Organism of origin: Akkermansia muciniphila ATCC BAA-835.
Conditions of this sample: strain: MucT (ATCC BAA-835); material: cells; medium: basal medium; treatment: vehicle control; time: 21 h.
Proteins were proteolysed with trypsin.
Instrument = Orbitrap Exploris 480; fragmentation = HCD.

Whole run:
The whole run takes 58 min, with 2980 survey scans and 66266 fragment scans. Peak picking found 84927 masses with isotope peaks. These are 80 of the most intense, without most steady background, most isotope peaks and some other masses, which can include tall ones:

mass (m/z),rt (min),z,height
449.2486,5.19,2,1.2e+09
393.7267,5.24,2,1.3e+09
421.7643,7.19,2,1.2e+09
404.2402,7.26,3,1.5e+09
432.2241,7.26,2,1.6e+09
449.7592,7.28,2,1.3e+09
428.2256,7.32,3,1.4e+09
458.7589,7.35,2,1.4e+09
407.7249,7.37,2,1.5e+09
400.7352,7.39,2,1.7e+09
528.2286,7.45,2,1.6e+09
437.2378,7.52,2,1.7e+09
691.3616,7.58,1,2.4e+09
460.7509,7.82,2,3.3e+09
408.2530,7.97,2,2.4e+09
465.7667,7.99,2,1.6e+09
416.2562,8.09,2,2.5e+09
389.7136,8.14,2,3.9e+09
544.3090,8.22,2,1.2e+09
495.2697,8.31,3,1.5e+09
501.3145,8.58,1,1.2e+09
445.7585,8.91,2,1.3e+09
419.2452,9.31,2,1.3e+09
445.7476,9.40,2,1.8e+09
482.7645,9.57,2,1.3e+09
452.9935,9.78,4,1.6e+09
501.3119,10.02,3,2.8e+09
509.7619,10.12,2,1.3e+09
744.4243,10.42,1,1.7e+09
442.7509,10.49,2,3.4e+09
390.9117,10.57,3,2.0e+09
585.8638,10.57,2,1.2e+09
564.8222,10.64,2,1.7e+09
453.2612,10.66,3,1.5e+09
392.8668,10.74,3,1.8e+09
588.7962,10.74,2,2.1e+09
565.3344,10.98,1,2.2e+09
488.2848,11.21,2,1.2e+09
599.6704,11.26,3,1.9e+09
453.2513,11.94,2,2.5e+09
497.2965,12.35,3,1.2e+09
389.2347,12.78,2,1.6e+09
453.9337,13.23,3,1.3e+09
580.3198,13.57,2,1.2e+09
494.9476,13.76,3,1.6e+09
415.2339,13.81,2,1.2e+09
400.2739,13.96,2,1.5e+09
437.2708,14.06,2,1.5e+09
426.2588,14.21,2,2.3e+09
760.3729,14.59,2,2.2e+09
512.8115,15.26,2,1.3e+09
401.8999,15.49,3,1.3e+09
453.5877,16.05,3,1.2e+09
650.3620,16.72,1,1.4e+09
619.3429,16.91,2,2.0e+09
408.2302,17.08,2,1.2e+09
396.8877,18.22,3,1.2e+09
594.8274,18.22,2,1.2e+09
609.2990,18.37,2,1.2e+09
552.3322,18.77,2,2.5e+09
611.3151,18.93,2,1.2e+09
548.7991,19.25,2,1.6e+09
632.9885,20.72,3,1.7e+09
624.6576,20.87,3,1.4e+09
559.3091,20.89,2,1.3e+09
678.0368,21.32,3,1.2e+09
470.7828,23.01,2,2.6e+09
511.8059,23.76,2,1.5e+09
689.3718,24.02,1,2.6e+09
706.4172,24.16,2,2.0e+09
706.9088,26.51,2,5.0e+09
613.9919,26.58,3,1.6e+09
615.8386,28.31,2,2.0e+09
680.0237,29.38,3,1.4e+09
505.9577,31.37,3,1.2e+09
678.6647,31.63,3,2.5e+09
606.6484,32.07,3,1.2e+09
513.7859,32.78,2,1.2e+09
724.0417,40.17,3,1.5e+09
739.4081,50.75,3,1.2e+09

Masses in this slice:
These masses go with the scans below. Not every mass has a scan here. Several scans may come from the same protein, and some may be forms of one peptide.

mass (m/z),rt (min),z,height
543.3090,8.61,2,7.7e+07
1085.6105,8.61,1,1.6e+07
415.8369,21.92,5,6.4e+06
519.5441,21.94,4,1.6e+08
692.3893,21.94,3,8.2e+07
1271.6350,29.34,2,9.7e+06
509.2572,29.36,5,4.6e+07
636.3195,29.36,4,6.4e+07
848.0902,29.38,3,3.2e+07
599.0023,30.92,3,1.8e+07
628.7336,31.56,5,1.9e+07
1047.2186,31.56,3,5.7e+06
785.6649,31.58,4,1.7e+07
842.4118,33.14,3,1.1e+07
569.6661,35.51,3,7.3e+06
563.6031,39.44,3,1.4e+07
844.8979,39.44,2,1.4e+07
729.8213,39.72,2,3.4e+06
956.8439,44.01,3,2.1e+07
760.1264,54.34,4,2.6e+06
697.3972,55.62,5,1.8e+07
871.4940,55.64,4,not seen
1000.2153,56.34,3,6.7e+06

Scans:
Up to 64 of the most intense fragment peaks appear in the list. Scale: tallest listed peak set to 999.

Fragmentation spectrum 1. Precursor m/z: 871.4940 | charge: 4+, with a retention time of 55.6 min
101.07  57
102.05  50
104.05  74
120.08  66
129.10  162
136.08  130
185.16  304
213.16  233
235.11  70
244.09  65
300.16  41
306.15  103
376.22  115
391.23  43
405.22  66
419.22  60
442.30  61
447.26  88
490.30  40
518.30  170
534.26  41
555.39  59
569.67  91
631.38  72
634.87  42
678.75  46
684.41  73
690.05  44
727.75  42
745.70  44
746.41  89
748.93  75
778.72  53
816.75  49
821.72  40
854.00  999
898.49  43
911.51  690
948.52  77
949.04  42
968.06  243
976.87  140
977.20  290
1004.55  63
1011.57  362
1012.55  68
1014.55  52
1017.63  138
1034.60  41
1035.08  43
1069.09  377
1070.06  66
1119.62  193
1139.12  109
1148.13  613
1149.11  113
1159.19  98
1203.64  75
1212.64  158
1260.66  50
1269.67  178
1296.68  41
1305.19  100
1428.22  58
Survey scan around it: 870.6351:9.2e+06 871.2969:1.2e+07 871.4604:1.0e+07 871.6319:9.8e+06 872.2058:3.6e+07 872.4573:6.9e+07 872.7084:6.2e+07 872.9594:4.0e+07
Ions assigned: 1004.55 y8+ | 447.26 y11+++ | 976.87 y26+++ | 1014.55 y27+++ | 442.30 b4+ | 555.39 b5+ | 1139.12 y20-NH3++ | 102.05 imm E | 120.08 imm F | 136.08 imm Y | 977.20 y26+++ iso1
First choice: VTKLLPYGAFVELEKGVEGLVHVSELSWVKR
Est. probability: 0.60
Protein: 30S ribosomal protein S1 (Amuc_0247, B2UME1), if the peptide is right

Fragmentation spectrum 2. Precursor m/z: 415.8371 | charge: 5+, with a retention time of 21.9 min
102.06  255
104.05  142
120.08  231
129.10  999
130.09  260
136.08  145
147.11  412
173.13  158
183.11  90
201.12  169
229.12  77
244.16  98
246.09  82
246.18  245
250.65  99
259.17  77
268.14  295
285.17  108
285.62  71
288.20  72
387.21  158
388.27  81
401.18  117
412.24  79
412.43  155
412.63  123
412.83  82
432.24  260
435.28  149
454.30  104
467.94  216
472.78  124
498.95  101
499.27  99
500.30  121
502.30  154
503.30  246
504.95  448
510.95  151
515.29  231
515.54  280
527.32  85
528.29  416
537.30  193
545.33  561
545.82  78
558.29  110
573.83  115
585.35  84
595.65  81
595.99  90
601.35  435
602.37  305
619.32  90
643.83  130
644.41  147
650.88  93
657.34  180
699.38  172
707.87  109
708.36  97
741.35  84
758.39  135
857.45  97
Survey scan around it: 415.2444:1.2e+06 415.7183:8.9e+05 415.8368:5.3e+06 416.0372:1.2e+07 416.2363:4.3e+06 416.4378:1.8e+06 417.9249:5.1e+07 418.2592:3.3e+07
Ions assigned: 147.11 y1+ | 246.18 y2+ | 472.78 y9++ | 537.30 y10++ | 601.35 y11++ | 650.88 y12++ | 467.94 y13+++ | 285.17 b2+ | 432.24 b3+ | 545.33 b4+ | 510.95 b13+++ | 129.10 y1-H2O+ | 130.09 y1-NH3+ | 527.32 y5-H2O+ | 268.14 b2-NH3+ | 528.29 b4-NH3+ | 657.34 b5-NH3+ | 758.39 b6-NH3+ | 857.45 b7-NH3+ | 643.83 b11-NH3++ | 707.87 b12-NH3++ | 412.24 parent-H2O^5 | 412.43 parent-NH3^5 | 173.13 int. TV-CO | 183.11 int. TV-H2O | 201.12 int. TV | 229.12 int. VE | 102.06 imm E | 120.08 imm F | 412.63 parent-NH3^5 iso1 | 412.83 parent-NH3^5 iso2
First choice: QRFLETVKEGDKVEGIVK
Est. probability: 0.50
Lower-ranked matches: QRFLETVKEGDKVEGLVK (0.50)
Protein: 30S ribosomal protein S1 (Amuc_0247, B2UME1)

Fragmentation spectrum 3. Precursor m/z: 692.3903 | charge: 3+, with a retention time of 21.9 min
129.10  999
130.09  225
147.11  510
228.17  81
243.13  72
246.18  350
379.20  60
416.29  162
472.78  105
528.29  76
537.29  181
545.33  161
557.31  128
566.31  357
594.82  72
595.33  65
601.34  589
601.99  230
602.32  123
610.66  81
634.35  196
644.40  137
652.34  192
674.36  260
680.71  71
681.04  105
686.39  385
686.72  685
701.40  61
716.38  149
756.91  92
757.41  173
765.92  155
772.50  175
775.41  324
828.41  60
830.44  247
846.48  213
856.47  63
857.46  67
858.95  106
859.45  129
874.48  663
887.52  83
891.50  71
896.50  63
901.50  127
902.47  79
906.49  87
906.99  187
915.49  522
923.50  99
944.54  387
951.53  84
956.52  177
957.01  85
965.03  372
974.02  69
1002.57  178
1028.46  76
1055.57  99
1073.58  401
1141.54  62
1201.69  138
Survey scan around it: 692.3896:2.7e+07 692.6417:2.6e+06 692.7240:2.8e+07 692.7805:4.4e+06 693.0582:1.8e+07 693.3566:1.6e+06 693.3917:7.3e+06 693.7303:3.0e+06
Ions assigned: 147.11 y1+ | 246.18 y2+ | 416.29 y4+ | 644.40 y6+ | 772.50 y7+ | 887.52 y8+ | 944.54 y9+ | 472.78 y9++ | 1073.58 y10+ | 537.29 y10++ | 1201.69 y11+ | 601.34 y11++ | 701.40 y13++ | 674.36 b5+ | 775.41 b6+ | 874.48 b7+ | 1002.57 b8+ | 566.31 b9++ | 594.82 b10++ | 652.34 b11++ | 716.38 b12++ | 765.92 b13++ | 830.44 b14++ | 858.95 b15++ | 915.49 b16++ | 965.03 b17++ | 129.10 y1-H2O+ | 130.09 y1-NH3+ | 228.17 y2-H2O+ | 1055.57 y10-H2O+ | 528.29 b4-NH3+ | 757.41 b6-H2O+ | 379.20 b6-H2O++ | 856.47 b7-H2O+ | 857.46 b7-NH3+ | 557.31 b9-H2O++ | 756.91 b13-H2O++ | 906.49 b16-H2O++ | 906.99 b16-NH3++ | 956.52 b17-NH3++ | 846.48 a7+ | 686.39 parent-H2O+++ | 686.72 parent-NH3+++ | 243.13 int. LE | 859.45 b15++ iso1
First choice: QRFLETVKEGDKVEGIVK
Est. probability: 0.50
Lower-ranked matches: QRFLETVKEGDKVEGLVK (0.50)
Protein: 30S ribosomal protein S1 (Amuc_0247, B2UME1)

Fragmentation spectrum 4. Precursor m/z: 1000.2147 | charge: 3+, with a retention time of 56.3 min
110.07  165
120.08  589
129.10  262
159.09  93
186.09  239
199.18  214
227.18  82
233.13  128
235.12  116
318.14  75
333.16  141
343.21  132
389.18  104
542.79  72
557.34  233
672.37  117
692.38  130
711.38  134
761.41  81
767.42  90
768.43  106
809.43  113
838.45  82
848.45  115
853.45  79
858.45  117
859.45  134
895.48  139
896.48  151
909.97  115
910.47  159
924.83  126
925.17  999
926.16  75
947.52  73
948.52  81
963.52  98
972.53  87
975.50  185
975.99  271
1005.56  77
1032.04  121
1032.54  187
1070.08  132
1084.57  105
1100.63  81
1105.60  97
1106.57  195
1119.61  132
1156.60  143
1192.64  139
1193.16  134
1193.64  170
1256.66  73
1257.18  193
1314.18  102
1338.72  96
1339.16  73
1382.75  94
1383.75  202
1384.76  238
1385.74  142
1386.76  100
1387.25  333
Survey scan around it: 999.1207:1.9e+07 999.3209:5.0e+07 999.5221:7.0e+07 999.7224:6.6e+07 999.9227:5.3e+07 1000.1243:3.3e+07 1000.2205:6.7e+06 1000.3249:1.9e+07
Ions assigned: 761.41 y6+ | 848.45 y7+ | 947.52 y8+ | 1084.57 y9+ | 542.79 y9++ | 948.52 y17++ | 1192.64 y21++ | 1256.66 y23++ | 227.18 b2+ | 1119.61 b21++ | 129.10 y1-H2O+ | 972.53 b9-H2O+ | 672.37 b12-NH3++ | 199.18 a2+ | 318.14 int. PYG | 389.18 int. PYGA | 110.07 imm H | 120.08 imm F | 159.09 imm W
First choice: LLPYGAFVELEKGVEGLVHVSELSWVK
Est. probability: 0.90
Protein: 30S ribosomal protein S1 (Amuc_0247, B2UME1)

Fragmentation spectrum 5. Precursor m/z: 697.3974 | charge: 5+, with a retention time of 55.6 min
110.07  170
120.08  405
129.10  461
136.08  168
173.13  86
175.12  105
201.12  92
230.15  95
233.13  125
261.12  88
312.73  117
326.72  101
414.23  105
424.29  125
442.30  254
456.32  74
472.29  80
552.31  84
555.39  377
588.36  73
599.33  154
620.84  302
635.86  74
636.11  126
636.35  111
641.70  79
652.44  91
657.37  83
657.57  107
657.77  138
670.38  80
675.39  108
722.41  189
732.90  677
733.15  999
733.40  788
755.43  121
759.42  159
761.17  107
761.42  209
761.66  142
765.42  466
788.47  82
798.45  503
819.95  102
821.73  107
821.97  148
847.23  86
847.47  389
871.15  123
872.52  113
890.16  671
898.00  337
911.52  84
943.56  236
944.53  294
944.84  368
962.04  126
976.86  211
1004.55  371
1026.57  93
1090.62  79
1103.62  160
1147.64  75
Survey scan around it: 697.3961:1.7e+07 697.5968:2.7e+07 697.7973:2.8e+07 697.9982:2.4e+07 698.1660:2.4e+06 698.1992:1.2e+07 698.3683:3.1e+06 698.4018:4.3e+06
Ions assigned: 175.12 y1+ | 588.36 y4+ | 675.39 y5+ | 1004.55 y8+ | 1103.62 y9+ | 552.31 y9++ | 620.84 y10++ | 414.23 y10+++ | 670.38 y11++ | 755.43 y13++ | 819.95 y14++ | 898.00 y16++ | 962.04 y17++ | 641.70 y17+++ | 1026.57 y18++ | 722.41 y19+++ | 1147.64 y20++ | 765.42 y20+++ | 798.45 y21+++ | 847.47 y22+++ | 871.15 y23+++ | 890.16 y24+++ | 976.86 y26+++ | 657.37 y29^5 | 201.12 b2+ | 442.30 b4+ | 555.39 b5+ | 652.44 b6+ | 326.72 b6++ | 872.52 b8+ | 943.56 b9+ | 472.29 b9++ | 1090.62 b10+ | 424.29 b4-H2O+ | 173.13 a2+ | 230.15 int. TK | 233.13 int. PY-CO | 261.12 int. PY | 456.32 int. TKLL | 110.07 imm H | 120.08 imm F | 136.08 imm Y | 657.57 y29^5 iso1 | 657.77 y29^5 iso2
First choice: VTKLLPYGAFVELEKGVEGLVHVSELSWVKR
Est. probability: 0.99
Protein: 30S ribosomal protein S1 (Amuc_0247, B2UME1)

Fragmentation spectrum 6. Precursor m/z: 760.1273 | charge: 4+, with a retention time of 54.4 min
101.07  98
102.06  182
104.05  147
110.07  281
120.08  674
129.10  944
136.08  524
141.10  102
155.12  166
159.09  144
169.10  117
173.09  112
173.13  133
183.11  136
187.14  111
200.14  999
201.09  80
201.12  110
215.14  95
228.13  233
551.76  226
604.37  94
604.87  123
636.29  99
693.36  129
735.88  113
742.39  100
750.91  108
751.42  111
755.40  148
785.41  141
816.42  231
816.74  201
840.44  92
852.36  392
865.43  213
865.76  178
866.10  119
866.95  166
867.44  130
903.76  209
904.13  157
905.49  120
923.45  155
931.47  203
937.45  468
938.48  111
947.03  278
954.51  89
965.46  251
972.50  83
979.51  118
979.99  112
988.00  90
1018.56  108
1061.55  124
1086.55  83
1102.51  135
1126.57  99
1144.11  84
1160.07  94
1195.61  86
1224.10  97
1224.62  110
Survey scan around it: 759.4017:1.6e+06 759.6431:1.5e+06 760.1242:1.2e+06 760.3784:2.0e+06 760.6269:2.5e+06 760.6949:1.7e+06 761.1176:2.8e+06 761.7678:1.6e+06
Ions assigned: 636.29 y5+ | 852.36 y7+ | 1102.51 y9+ | 551.76 y9++ | 693.36 y12++ | 979.51 y17++ | 1086.55 y19++ | 1160.07 y20++ | 1195.61 y21++ | 1224.10 y22++ | 816.42 y22+++ | 865.43 y23+++ | 903.76 y24+++ | 937.45 y25+++ | 228.13 b2+ | 965.46 b9+ | 200.14 a2+ | 187.14 int. IT-CO | 215.14 int. IT | 104.05 imm M | 110.07 imm H | 120.08 imm F | 159.09 imm W
First choice: NITDFGAFVDLRGMDGLLHITDMSWGR
Est. probability: 0.99
Protein: 30S ribosomal protein S1 (Amuc_0247, B2UME1)

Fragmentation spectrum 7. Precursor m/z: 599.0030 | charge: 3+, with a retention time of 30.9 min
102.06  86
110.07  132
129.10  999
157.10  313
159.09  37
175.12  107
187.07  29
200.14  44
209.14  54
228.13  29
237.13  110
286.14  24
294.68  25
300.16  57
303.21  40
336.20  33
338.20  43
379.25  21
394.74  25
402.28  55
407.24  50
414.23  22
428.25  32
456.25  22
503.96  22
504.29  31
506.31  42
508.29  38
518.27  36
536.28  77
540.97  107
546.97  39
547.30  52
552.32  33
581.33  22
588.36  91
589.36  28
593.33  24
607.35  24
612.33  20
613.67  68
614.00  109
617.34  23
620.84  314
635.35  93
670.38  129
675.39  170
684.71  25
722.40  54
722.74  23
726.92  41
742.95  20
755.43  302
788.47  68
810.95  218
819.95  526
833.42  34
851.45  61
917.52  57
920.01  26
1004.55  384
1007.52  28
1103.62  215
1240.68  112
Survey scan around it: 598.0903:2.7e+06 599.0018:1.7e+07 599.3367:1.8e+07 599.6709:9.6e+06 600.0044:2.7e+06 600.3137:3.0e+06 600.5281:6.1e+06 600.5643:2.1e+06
Relative to scan 5, this peptide measures about 1687.96 Da lighter. Shared peaks include scan 5's y5+, y8+, y9+, y9++, y10++, y11++, y13++ and y14++.
Ions assigned: 175.12 y1+ | 303.21 y2+ | 402.28 y3+ | 588.36 y4+ | 294.68 y4++ | 675.39 y5+ | 338.20 y5++ | 788.47 y6+ | 394.74 y6++ | 917.52 y7+ | 1004.55 y8+ | 1103.62 y9+ | 552.32 y9++ | 1240.68 y10+ | 620.84 y10++ | 670.38 y11++ | 726.92 y12++ | 755.43 y13++ | 503.96 y13+++ | 819.95 y14++ | 546.97 y14+++ | 157.10 b2+ | 286.14 b3+ | 456.25 b5+ | 1007.52 b10+ | 810.95 b15++ | 612.33 y10-NH3++ | 129.10 a2+ | 428.25 a5+ | 593.33 parent-NH3+++ | 187.07 int. EG | 209.14 int. VH-CO | 237.13 int. VH | 300.16 int. EGL | 336.20 int. VHV | 407.24 int. GLVH | 102.06 imm E | 110.07 imm H | 159.09 imm W | 504.29 y13+++ iso1 | 547.30 y14+++ iso1
First choice: GVEGLVHVSELSWVKR
Est. probability: 0.99
Protein: 30S ribosomal protein S1 (Amuc_0247, B2UME1)

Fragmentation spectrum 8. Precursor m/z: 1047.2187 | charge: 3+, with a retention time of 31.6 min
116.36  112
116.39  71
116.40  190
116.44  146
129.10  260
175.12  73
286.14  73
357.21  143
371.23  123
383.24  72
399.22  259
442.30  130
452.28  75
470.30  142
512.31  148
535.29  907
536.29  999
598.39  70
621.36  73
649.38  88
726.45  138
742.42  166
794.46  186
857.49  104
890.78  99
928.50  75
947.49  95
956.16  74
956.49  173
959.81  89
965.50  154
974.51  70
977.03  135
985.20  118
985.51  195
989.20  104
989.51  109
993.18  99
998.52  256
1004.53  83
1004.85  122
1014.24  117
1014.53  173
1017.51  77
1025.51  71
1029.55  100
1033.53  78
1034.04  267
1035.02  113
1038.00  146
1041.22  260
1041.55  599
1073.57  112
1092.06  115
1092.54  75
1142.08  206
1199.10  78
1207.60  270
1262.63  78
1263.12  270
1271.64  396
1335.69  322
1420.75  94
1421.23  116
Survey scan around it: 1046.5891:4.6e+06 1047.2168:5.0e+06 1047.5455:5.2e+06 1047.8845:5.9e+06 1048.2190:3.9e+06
Ions assigned: 383.24 y3+ | 794.46 y7+ | 621.36 y10++ | 742.42 y12++ | 928.50 y15++ | 977.03 y16++ | 1034.04 y17++ | 1142.08 y19++ | 1207.60 y20++ | 1271.64 y21++ | 1420.75 y24++ | 947.49 y24+++ | 357.21 b4+ | 470.30 b5+ | 598.39 b6+ | 726.45 b7+ | 857.49 b8+ | 1073.57 b10+ | 1092.06 b19++ | 1335.69 b23++ | 129.10 y1-H2O+ | 1199.10 y20-NH3++ | 1262.63 y21-H2O++ | 1263.12 y21-NH3++ | 452.28 b5-H2O+ | 442.30 a5+ | 1041.22 parent-H2O+++ | 1041.55 parent-NH3+++ | 371.23 int. SLGL
First choice: VSLGLKQMTDNPWADIERKYPINSHVK
Est. probability: 0.99
Protein: 30S ribosomal protein S1 (Amuc_0247, B2UME1)

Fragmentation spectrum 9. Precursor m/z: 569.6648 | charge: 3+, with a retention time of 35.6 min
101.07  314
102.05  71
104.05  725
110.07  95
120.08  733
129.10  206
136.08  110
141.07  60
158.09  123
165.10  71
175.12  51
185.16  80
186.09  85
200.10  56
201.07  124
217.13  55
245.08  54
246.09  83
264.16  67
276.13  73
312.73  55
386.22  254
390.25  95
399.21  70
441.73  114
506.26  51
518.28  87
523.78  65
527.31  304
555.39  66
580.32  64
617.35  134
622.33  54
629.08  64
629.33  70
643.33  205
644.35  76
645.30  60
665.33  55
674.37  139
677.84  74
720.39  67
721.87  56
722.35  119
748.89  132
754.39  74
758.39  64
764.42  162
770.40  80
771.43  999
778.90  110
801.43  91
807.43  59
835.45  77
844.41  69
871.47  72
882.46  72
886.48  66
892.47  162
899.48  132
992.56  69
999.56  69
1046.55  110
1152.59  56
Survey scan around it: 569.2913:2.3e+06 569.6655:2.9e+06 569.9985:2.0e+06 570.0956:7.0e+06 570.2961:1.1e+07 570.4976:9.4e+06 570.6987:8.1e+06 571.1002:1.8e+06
Ions assigned: 518.28 y4+ | 617.35 y5+ | 764.42 y6+ | 835.45 y7+ | 892.47 y8+ | 1152.59 y10+ | 555.39 b5+ | 129.10 y1-H2O+ | 102.05 imm E | 120.08 imm F | 136.08 imm Y
First choice: VTKLLPYGAFVELEK
Est. probability: 0.90
Protein: 30S ribosomal protein S1 (Amuc_0247, B2UME1)
Another precursor seems to contribute: MNAQDELKIRDMEILFQPFHSRK (5+), giving 246.09 b2+ | 390.25 y3+ | 527.31 y4+ | 674.37 y5+ | 771.43 y6+ | 899.48 y7+ | 1046.55 y8+

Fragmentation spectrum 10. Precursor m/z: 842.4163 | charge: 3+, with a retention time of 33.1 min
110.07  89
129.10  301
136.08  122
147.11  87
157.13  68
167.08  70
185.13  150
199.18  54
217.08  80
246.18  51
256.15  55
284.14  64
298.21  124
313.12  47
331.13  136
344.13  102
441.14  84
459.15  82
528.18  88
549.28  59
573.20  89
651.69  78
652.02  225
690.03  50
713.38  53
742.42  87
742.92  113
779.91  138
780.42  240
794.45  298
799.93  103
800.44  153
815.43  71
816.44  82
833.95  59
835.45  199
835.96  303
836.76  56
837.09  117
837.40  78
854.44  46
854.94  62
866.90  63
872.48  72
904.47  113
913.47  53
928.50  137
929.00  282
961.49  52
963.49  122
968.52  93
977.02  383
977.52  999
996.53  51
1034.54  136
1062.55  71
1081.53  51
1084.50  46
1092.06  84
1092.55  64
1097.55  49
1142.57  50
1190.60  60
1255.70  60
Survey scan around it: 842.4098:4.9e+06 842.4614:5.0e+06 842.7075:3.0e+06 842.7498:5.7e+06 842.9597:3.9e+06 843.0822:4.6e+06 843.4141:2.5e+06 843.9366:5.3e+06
Compared with scan 8, the neutral mass is about 614.41 Da lighter. Recurring here: scan 8's y7+, y12++, y15++ and y16++. Moved by the same mass: scan 8's b10+ to 459.15 (b4+ here).
Ions assigned: 147.11 y1+ | 246.18 y2+ | 794.45 y7+ | 742.42 y12++ | 799.93 y13++ | 835.45 y14++ | 928.50 y15++ | 977.02 y16++ | 344.13 b3+ | 459.15 b4+ | 573.20 b5+ | 129.10 y1-H2O+ | 968.52 y16-NH3++ | 441.14 b4-H2O+ | 313.12 int. TDN-H2O | 331.13 int. TDN | 549.28 int. PINSH | 110.07 imm H | 136.08 imm Y | 742.92 y12++ iso1 | 800.44 y13++ iso1 | 835.96 y14++ iso1 | 929.00 y15++ iso1
First choice: [Gln->pyro-Glu]-QMTDNPWADIERKYPINSHVK
Est. probability: 0.99
Protein: 30S ribosomal protein S1 (Amuc_0247, B2UME1)

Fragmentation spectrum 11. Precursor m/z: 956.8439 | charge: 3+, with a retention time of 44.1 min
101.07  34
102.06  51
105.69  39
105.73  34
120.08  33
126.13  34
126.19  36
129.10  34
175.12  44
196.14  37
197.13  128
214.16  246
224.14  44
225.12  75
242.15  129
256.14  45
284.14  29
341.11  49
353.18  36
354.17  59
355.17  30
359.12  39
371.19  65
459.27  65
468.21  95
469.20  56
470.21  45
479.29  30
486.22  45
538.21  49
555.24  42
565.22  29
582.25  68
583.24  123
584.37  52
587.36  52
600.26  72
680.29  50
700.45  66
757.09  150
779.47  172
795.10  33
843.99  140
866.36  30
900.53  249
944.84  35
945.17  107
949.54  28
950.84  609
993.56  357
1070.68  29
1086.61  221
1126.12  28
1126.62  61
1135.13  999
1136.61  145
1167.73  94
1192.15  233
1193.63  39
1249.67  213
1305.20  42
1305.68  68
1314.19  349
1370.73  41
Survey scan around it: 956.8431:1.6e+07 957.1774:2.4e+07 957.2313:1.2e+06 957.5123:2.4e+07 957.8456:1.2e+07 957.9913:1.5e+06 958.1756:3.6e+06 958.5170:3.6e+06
Ions assigned: 175.12 y1+ | 459.27 y4+ | 587.36 y5+ | 700.45 y6+ | 479.29 y9++ | 1070.68 y10+ | 1167.73 y11+ | 584.37 y11++ | 779.47 y14++ | 843.99 y15++ | 900.53 y16++ | 993.56 y18++ | 1086.61 y19++ | 1135.13 y20++ | 1192.15 y21++ | 1249.67 y22++ | 1314.19 y23++ | 1370.73 y24++ | 242.15 b2+ | 371.19 b3+ | 486.22 b4+ | 600.26 b5+ | 949.54 y17-NH3++ | 1126.12 y20-H2O++ | 1126.62 y20-NH3++ | 1305.68 y23-NH3++ | 224.14 b2-H2O+ | 225.12 b2-NH3+ | 353.18 b3-H2O+ | 354.17 b3-NH3+ | 468.21 b4-H2O+ | 469.20 b4-NH3+ | 582.25 b5-H2O+ | 583.24 b5-NH3+ | 680.29 b6-NH3+ | 866.36 b7-NH3+ | 101.07 a1+ | 214.16 a2+ | 950.84 parent-H2O+++ | 256.14 int. PW-CO | 284.14 int. PW | 341.11 int. EDN-H2O | 355.17 int. PWA | 359.12 int. EDN | 470.21 int. PWAD | 102.06 imm E | 120.08 imm F
First choice: QLEDNPWADIESRFPIGTVIKGQVR
Est. probability: 0.99
Protein: 30S ribosomal protein S1 (Amuc_0247, B2UME1)

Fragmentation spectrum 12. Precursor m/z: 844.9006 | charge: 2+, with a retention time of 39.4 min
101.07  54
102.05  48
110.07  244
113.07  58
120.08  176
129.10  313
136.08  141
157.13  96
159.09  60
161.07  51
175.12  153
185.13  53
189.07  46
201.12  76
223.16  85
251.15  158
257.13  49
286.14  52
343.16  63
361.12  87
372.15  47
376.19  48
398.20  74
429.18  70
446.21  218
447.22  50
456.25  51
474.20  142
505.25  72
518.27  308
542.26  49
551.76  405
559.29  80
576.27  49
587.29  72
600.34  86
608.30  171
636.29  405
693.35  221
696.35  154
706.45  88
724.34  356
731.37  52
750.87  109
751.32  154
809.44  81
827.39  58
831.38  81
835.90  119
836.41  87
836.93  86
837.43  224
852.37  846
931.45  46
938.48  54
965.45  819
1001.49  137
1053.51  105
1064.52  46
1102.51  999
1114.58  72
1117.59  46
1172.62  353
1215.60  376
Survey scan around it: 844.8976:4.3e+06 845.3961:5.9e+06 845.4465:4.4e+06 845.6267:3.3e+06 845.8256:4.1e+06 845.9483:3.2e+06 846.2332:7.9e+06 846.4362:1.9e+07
Relative to scan 6, the neutral mass is about 1348.69 Da lighter. The peaks in common include that scan's y5+, y7+, y9+, y9++ and y12++.
Ions assigned: 175.12 y1+ | 505.25 y4+ | 636.29 y5+ | 751.32 y6+ | 852.37 y7+ | 965.45 y8+ | 1102.51 y9+ | 551.76 y9++ | 1215.60 y10+ | 608.30 y10++ | 693.35 y12++ | 750.87 y13++ | 189.07 b2+ | 361.12 b4+ | 474.20 b5+ | 587.29 b6+ | 724.34 b7+ | 837.43 b8+ | 938.48 b9+ | 1053.51 b10+ | 161.07 a2+ | 446.21 a5+ | 559.29 a6+ | 696.35 a7+ | 809.44 a8+ | 835.90 parent-H2O++ | 223.16 int. LH-CO | 251.15 int. LH | 286.14 int. DGL | 110.07 imm H | 159.09 imm W
First choice: GMDGLLHITDMSWGR
Est. probability: 0.99
Protein: 30S ribosomal protein S1 (Amuc_0247, B2UME1)

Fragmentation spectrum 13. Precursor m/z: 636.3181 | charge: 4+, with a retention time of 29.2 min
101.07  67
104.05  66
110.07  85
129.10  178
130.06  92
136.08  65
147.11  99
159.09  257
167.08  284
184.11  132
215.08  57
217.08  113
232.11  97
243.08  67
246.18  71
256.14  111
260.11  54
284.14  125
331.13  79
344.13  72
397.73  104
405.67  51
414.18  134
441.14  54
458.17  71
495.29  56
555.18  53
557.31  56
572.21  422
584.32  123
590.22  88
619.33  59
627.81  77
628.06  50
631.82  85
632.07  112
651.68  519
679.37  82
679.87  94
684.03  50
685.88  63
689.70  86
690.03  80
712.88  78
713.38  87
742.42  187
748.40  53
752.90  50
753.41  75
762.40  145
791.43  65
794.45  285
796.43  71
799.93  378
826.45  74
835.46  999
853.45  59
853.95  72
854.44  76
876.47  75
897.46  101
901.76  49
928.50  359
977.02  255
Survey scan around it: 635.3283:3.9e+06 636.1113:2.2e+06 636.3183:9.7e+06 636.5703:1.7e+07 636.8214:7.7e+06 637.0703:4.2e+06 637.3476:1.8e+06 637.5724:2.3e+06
Relative to scan 10, this peptide measures about 17.02 Da heavier. Recurring here: that scan's y1+, y2+, y7+, y12++, y13++, y14++, y15++ and y16++. Moved by the same mass: that scan's b5+ to 590.22.
Ions assigned: 147.11 y1+ | 246.18 y2+ | 584.32 y5+ | 794.45 y7+ | 397.73 y7++ | 685.88 y11++ | 742.42 y12++ | 495.29 y12+++ | 799.93 y13++ | 835.46 y14++ | 557.31 y14+++ | 928.50 y15++ | 619.33 y15+++ | 977.02 y16++ | 651.68 y16+++ | 689.70 y17+++ | 260.11 b2+ | 590.22 b5+ | 129.10 y1-H2O+ | 791.43 y13-NH3++ | 826.45 y14-H2O++ | 243.08 b2-NH3+ | 344.13 b3-NH3+ | 458.17 b4-H2O+ | 572.21 b5-H2O+ | 101.07 a1+ | 232.11 a2+ | 631.82 parent-H2O++++ | 217.08 int. TD | 256.14 int. PW-CO | 284.14 int. PW | 331.13 int. TDN | 104.05 imm M | 110.07 imm H | 136.08 imm Y | 159.09 imm W | 632.07 parent-H2O++++ iso1
First choice: QMTDNPWADIERKYPINSHVK
Est. probability: 0.99
Protein: 30S ribosomal protein S1 (Amuc_0247, B2UME1)

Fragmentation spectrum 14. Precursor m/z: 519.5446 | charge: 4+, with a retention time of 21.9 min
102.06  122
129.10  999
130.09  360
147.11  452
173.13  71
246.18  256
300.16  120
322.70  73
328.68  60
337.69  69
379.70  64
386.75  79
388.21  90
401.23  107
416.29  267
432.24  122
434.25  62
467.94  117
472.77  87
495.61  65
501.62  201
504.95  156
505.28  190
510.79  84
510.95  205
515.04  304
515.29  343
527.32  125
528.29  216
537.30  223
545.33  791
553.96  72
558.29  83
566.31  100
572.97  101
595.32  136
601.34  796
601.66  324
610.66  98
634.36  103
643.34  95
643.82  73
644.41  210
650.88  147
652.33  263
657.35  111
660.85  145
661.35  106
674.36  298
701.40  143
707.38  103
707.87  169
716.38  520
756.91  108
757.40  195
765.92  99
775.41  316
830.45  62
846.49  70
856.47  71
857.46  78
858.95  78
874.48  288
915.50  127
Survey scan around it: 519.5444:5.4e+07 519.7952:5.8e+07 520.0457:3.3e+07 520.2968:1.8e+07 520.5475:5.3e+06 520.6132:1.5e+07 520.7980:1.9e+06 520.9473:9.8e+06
Ions assigned: 147.11 y1+ | 246.18 y2+ | 416.29 y4+ | 644.41 y6+ | 322.70 y6++ | 386.75 y7++ | 472.77 y9++ | 537.30 y10++ | 601.34 y11++ | 401.23 y11+++ | 650.88 y12++ | 434.25 y12+++ | 701.40 y13++ | 467.94 y13+++ | 432.24 b3+ | 545.33 b4+ | 674.36 b5+ | 337.69 b5++ | 775.41 b6+ | 388.21 b6++ | 874.48 b7+ | 566.31 b9++ | 652.33 b11++ | 716.38 b12++ | 765.92 b13++ | 510.95 b13+++ | 830.45 b14++ | 553.96 b14+++ | 858.95 b15++ | 572.97 b15+++ | 915.50 b16++ | 610.66 b16+++ | 129.10 y1-H2O+ | 130.09 y1-NH3+ | 527.32 y5-H2O+ | 528.29 b4-NH3+ | 328.68 b5-H2O++ | 757.40 b6-H2O+ | 856.47 b7-H2O+ | 857.46 b7-NH3+ | 643.34 b11-H2O++ | 643.82 b11-NH3++ | 707.38 b12-H2O++ | 707.87 b12-NH3++ | 756.91 b13-H2O++ | 846.49 a7+ | 515.04 parent-H2O++++ | 515.29 parent-NH3++++ | 300.16 int. EGI | 102.06 imm E
First choice: QRFLETVKEGDKVEGIVK
Est. probability: 0.50
Lower-ranked matches: QRFLETVKEGDKVEGLVK (0.50)
Protein: 30S ribosomal protein S1 (Amuc_0247, B2UME1)

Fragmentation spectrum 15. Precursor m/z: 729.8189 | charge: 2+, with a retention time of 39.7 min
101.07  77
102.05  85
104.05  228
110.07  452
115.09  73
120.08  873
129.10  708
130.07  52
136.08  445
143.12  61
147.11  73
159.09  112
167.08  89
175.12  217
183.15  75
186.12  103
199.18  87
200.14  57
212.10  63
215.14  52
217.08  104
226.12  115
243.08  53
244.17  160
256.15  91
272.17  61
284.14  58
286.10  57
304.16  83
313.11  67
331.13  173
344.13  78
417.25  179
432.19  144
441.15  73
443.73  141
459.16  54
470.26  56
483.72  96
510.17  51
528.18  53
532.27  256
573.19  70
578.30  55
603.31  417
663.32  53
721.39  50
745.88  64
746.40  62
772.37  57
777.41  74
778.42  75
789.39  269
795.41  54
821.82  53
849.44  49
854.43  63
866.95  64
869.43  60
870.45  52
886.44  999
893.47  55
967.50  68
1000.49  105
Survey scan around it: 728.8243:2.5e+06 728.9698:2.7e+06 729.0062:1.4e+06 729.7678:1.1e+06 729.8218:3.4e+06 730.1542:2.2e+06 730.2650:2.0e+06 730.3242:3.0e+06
Relative to scan 10, this peptide measures about 1066.60 Da lighter. Shared peaks include scan 10's b3+, b4+ and b5+. Moved by the same mass, divided by the ion's charge: scan 10's y16++ to 443.73 (y7++ here).
Ions assigned: 175.12 y1+ | 304.16 y2+ | 417.25 y3+ | 532.27 y4+ | 603.31 y5+ | 789.39 y6+ | 886.44 y7+ | 443.73 y7++ | 1000.49 y8+ | 243.08 b2+ | 344.13 b3+ | 459.16 b4+ | 573.19 b5+ | 772.37 y6-NH3+ | 441.15 b4-H2O+ | 331.13 int. TDN | 101.07 imm Q | 102.05 imm E | 104.05 imm M | 159.09 imm W
First choice: [Gln->pyro-Glu]-QMTDNPWADIER
Est. probability: 0.99
Protein: 30S ribosomal protein S1 (Amuc_0247, B2UME1)

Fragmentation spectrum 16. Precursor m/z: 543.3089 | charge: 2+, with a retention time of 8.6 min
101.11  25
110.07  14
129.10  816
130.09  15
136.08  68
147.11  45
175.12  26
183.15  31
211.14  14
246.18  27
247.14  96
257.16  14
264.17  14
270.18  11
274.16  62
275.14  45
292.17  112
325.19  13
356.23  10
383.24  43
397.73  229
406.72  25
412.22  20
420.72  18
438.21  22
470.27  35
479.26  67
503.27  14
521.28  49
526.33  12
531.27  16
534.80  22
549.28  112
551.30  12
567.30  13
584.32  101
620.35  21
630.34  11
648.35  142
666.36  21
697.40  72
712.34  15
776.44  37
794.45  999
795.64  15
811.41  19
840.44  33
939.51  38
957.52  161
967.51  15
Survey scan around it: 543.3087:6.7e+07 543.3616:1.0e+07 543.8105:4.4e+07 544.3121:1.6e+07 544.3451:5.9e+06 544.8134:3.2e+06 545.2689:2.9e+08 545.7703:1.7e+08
Compared with scan 13, the neutral mass is about 1456.64 Da lighter. Recurring here: scan 13's y1+, y2+, y5+, y7+ and y7++.
Ions assigned: 147.11 y1+ | 246.18 y2+ | 383.24 y3+ | 470.27 y4+ | 584.32 y5+ | 697.40 y6+ | 794.45 y7+ | 397.73 y7++ | 957.52 y8+ | 479.26 y8++ | 292.17 b2+ | 840.44 b7+ | 420.72 b7++ | 939.51 b8+ | 129.10 y1-H2O+ | 130.09 y1-NH3+ | 776.44 y7-H2O+ | 274.16 b2-H2O+ | 275.14 b2-NH3+ | 101.11 a1+ | 264.17 a2+ | 534.80 parent-NH3++ | 183.15 int. PI-CO | 211.14 int. PI | 325.19 int. PIN | 412.22 int. PINS | 438.21 int. NSHV | 549.28 int. PINSH | 648.35 int. PINSHV | 110.07 imm H | 136.08 imm Y
First choice: KYPINSHVK
Est. probability: 0.99
Protein: 30S ribosomal protein S1 (Amuc_0247, B2UME1)

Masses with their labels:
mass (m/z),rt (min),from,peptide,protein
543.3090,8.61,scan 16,KYPINSHVK,30S ribosomal protein S1 (B2UME1)
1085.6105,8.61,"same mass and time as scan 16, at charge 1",KYPINSHVK,30S ribosomal protein S1 (B2UME1)
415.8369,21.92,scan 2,QRFLETVKEGDKVEGIVK (I or L uncertain),30S ribosomal protein S1 (B2UME1)
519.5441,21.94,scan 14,QRFLETVKEGDKVEGIVK (I or L uncertain),30S ribosomal protein S1 (B2UME1)
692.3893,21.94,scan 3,QRFLETVKEGDKVEGIVK (I or L uncertain),30S ribosomal protein S1 (B2UME1)
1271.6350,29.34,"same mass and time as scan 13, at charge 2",QMTDNPWADIERKYPINSHVK,30S ribosomal protein S1 (B2UME1)
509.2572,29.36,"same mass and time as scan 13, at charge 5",QMTDNPWADIERKYPINSHVK,30S ribosomal protein S1 (B2UME1)
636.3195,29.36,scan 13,QMTDNPWADIERKYPINSHVK,30S ribosomal protein S1 (B2UME1)
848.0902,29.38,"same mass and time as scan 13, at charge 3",QMTDNPWADIERKYPINSHVK,30S ribosomal protein S1 (B2UME1)
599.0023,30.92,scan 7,GVEGLVHVSELSWVKR,30S ribosomal protein S1 (B2UME1)
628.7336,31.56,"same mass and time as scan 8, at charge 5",VSLGLKQMTDNPWADIERKYPINSHVK,30S ribosomal protein S1 (B2UME1)
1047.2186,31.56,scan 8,VSLGLKQMTDNPWADIERKYPINSHVK,30S ribosomal protein S1 (B2UME1)
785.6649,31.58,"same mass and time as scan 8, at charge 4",VSLGLKQMTDNPWADIERKYPINSHVK,30S ribosomal protein S1 (B2UME1)
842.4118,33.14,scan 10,[Gln->pyro-Glu]-QMTDNPWADIERKYPINSHVK,30S ribosomal protein S1 (B2UME1)
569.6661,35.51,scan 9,VTKLLPYGAFVELEK,30S ribosomal protein S1 (B2UME1)
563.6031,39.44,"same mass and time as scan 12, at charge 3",GMDGLLHITDMSWGR,30S ribosomal protein S1 (B2UME1)
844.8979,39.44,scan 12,GMDGLLHITDMSWGR,30S ribosomal protein S1 (B2UME1)
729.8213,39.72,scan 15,[Gln->pyro-Glu]-QMTDNPWADIER,30S ribosomal protein S1 (B2UME1)
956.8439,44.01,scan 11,QLEDNPWADIESRFPIGTVIKGQVR,30S ribosomal protein S1 (B2UME1)
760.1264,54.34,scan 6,NITDFGAFVDLRGMDGLLHITDMSWGR,30S ribosomal protein S1 (B2UME1)
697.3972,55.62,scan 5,VTKLLPYGAFVELEKGVEGLVHVSELSWVKR,30S ribosomal protein S1 (B2UME1)
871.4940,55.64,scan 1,VTKLLPYGAFVELEKGVEGLVHVSELSWVKR (uncertain),"30S ribosomal protein S1 (B2UME1), if the peptide is right"
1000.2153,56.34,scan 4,LLPYGAFVELEKGVEGLVHVSELSWVK,30S ribosomal protein S1 (B2UME1)

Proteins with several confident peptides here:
- Scans 2, 3, 4, 5, 6, 7, 8, 9, 10, 11, 12, 13, 14, 15 and 16: 12 peptides of 30S ribosomal protein S1 (Amuc_0247, B2UME1). These scans cover residues 177-221, 249-275, 278-308 and 342-366 of its 562 residues. Scan 1 may belong here too.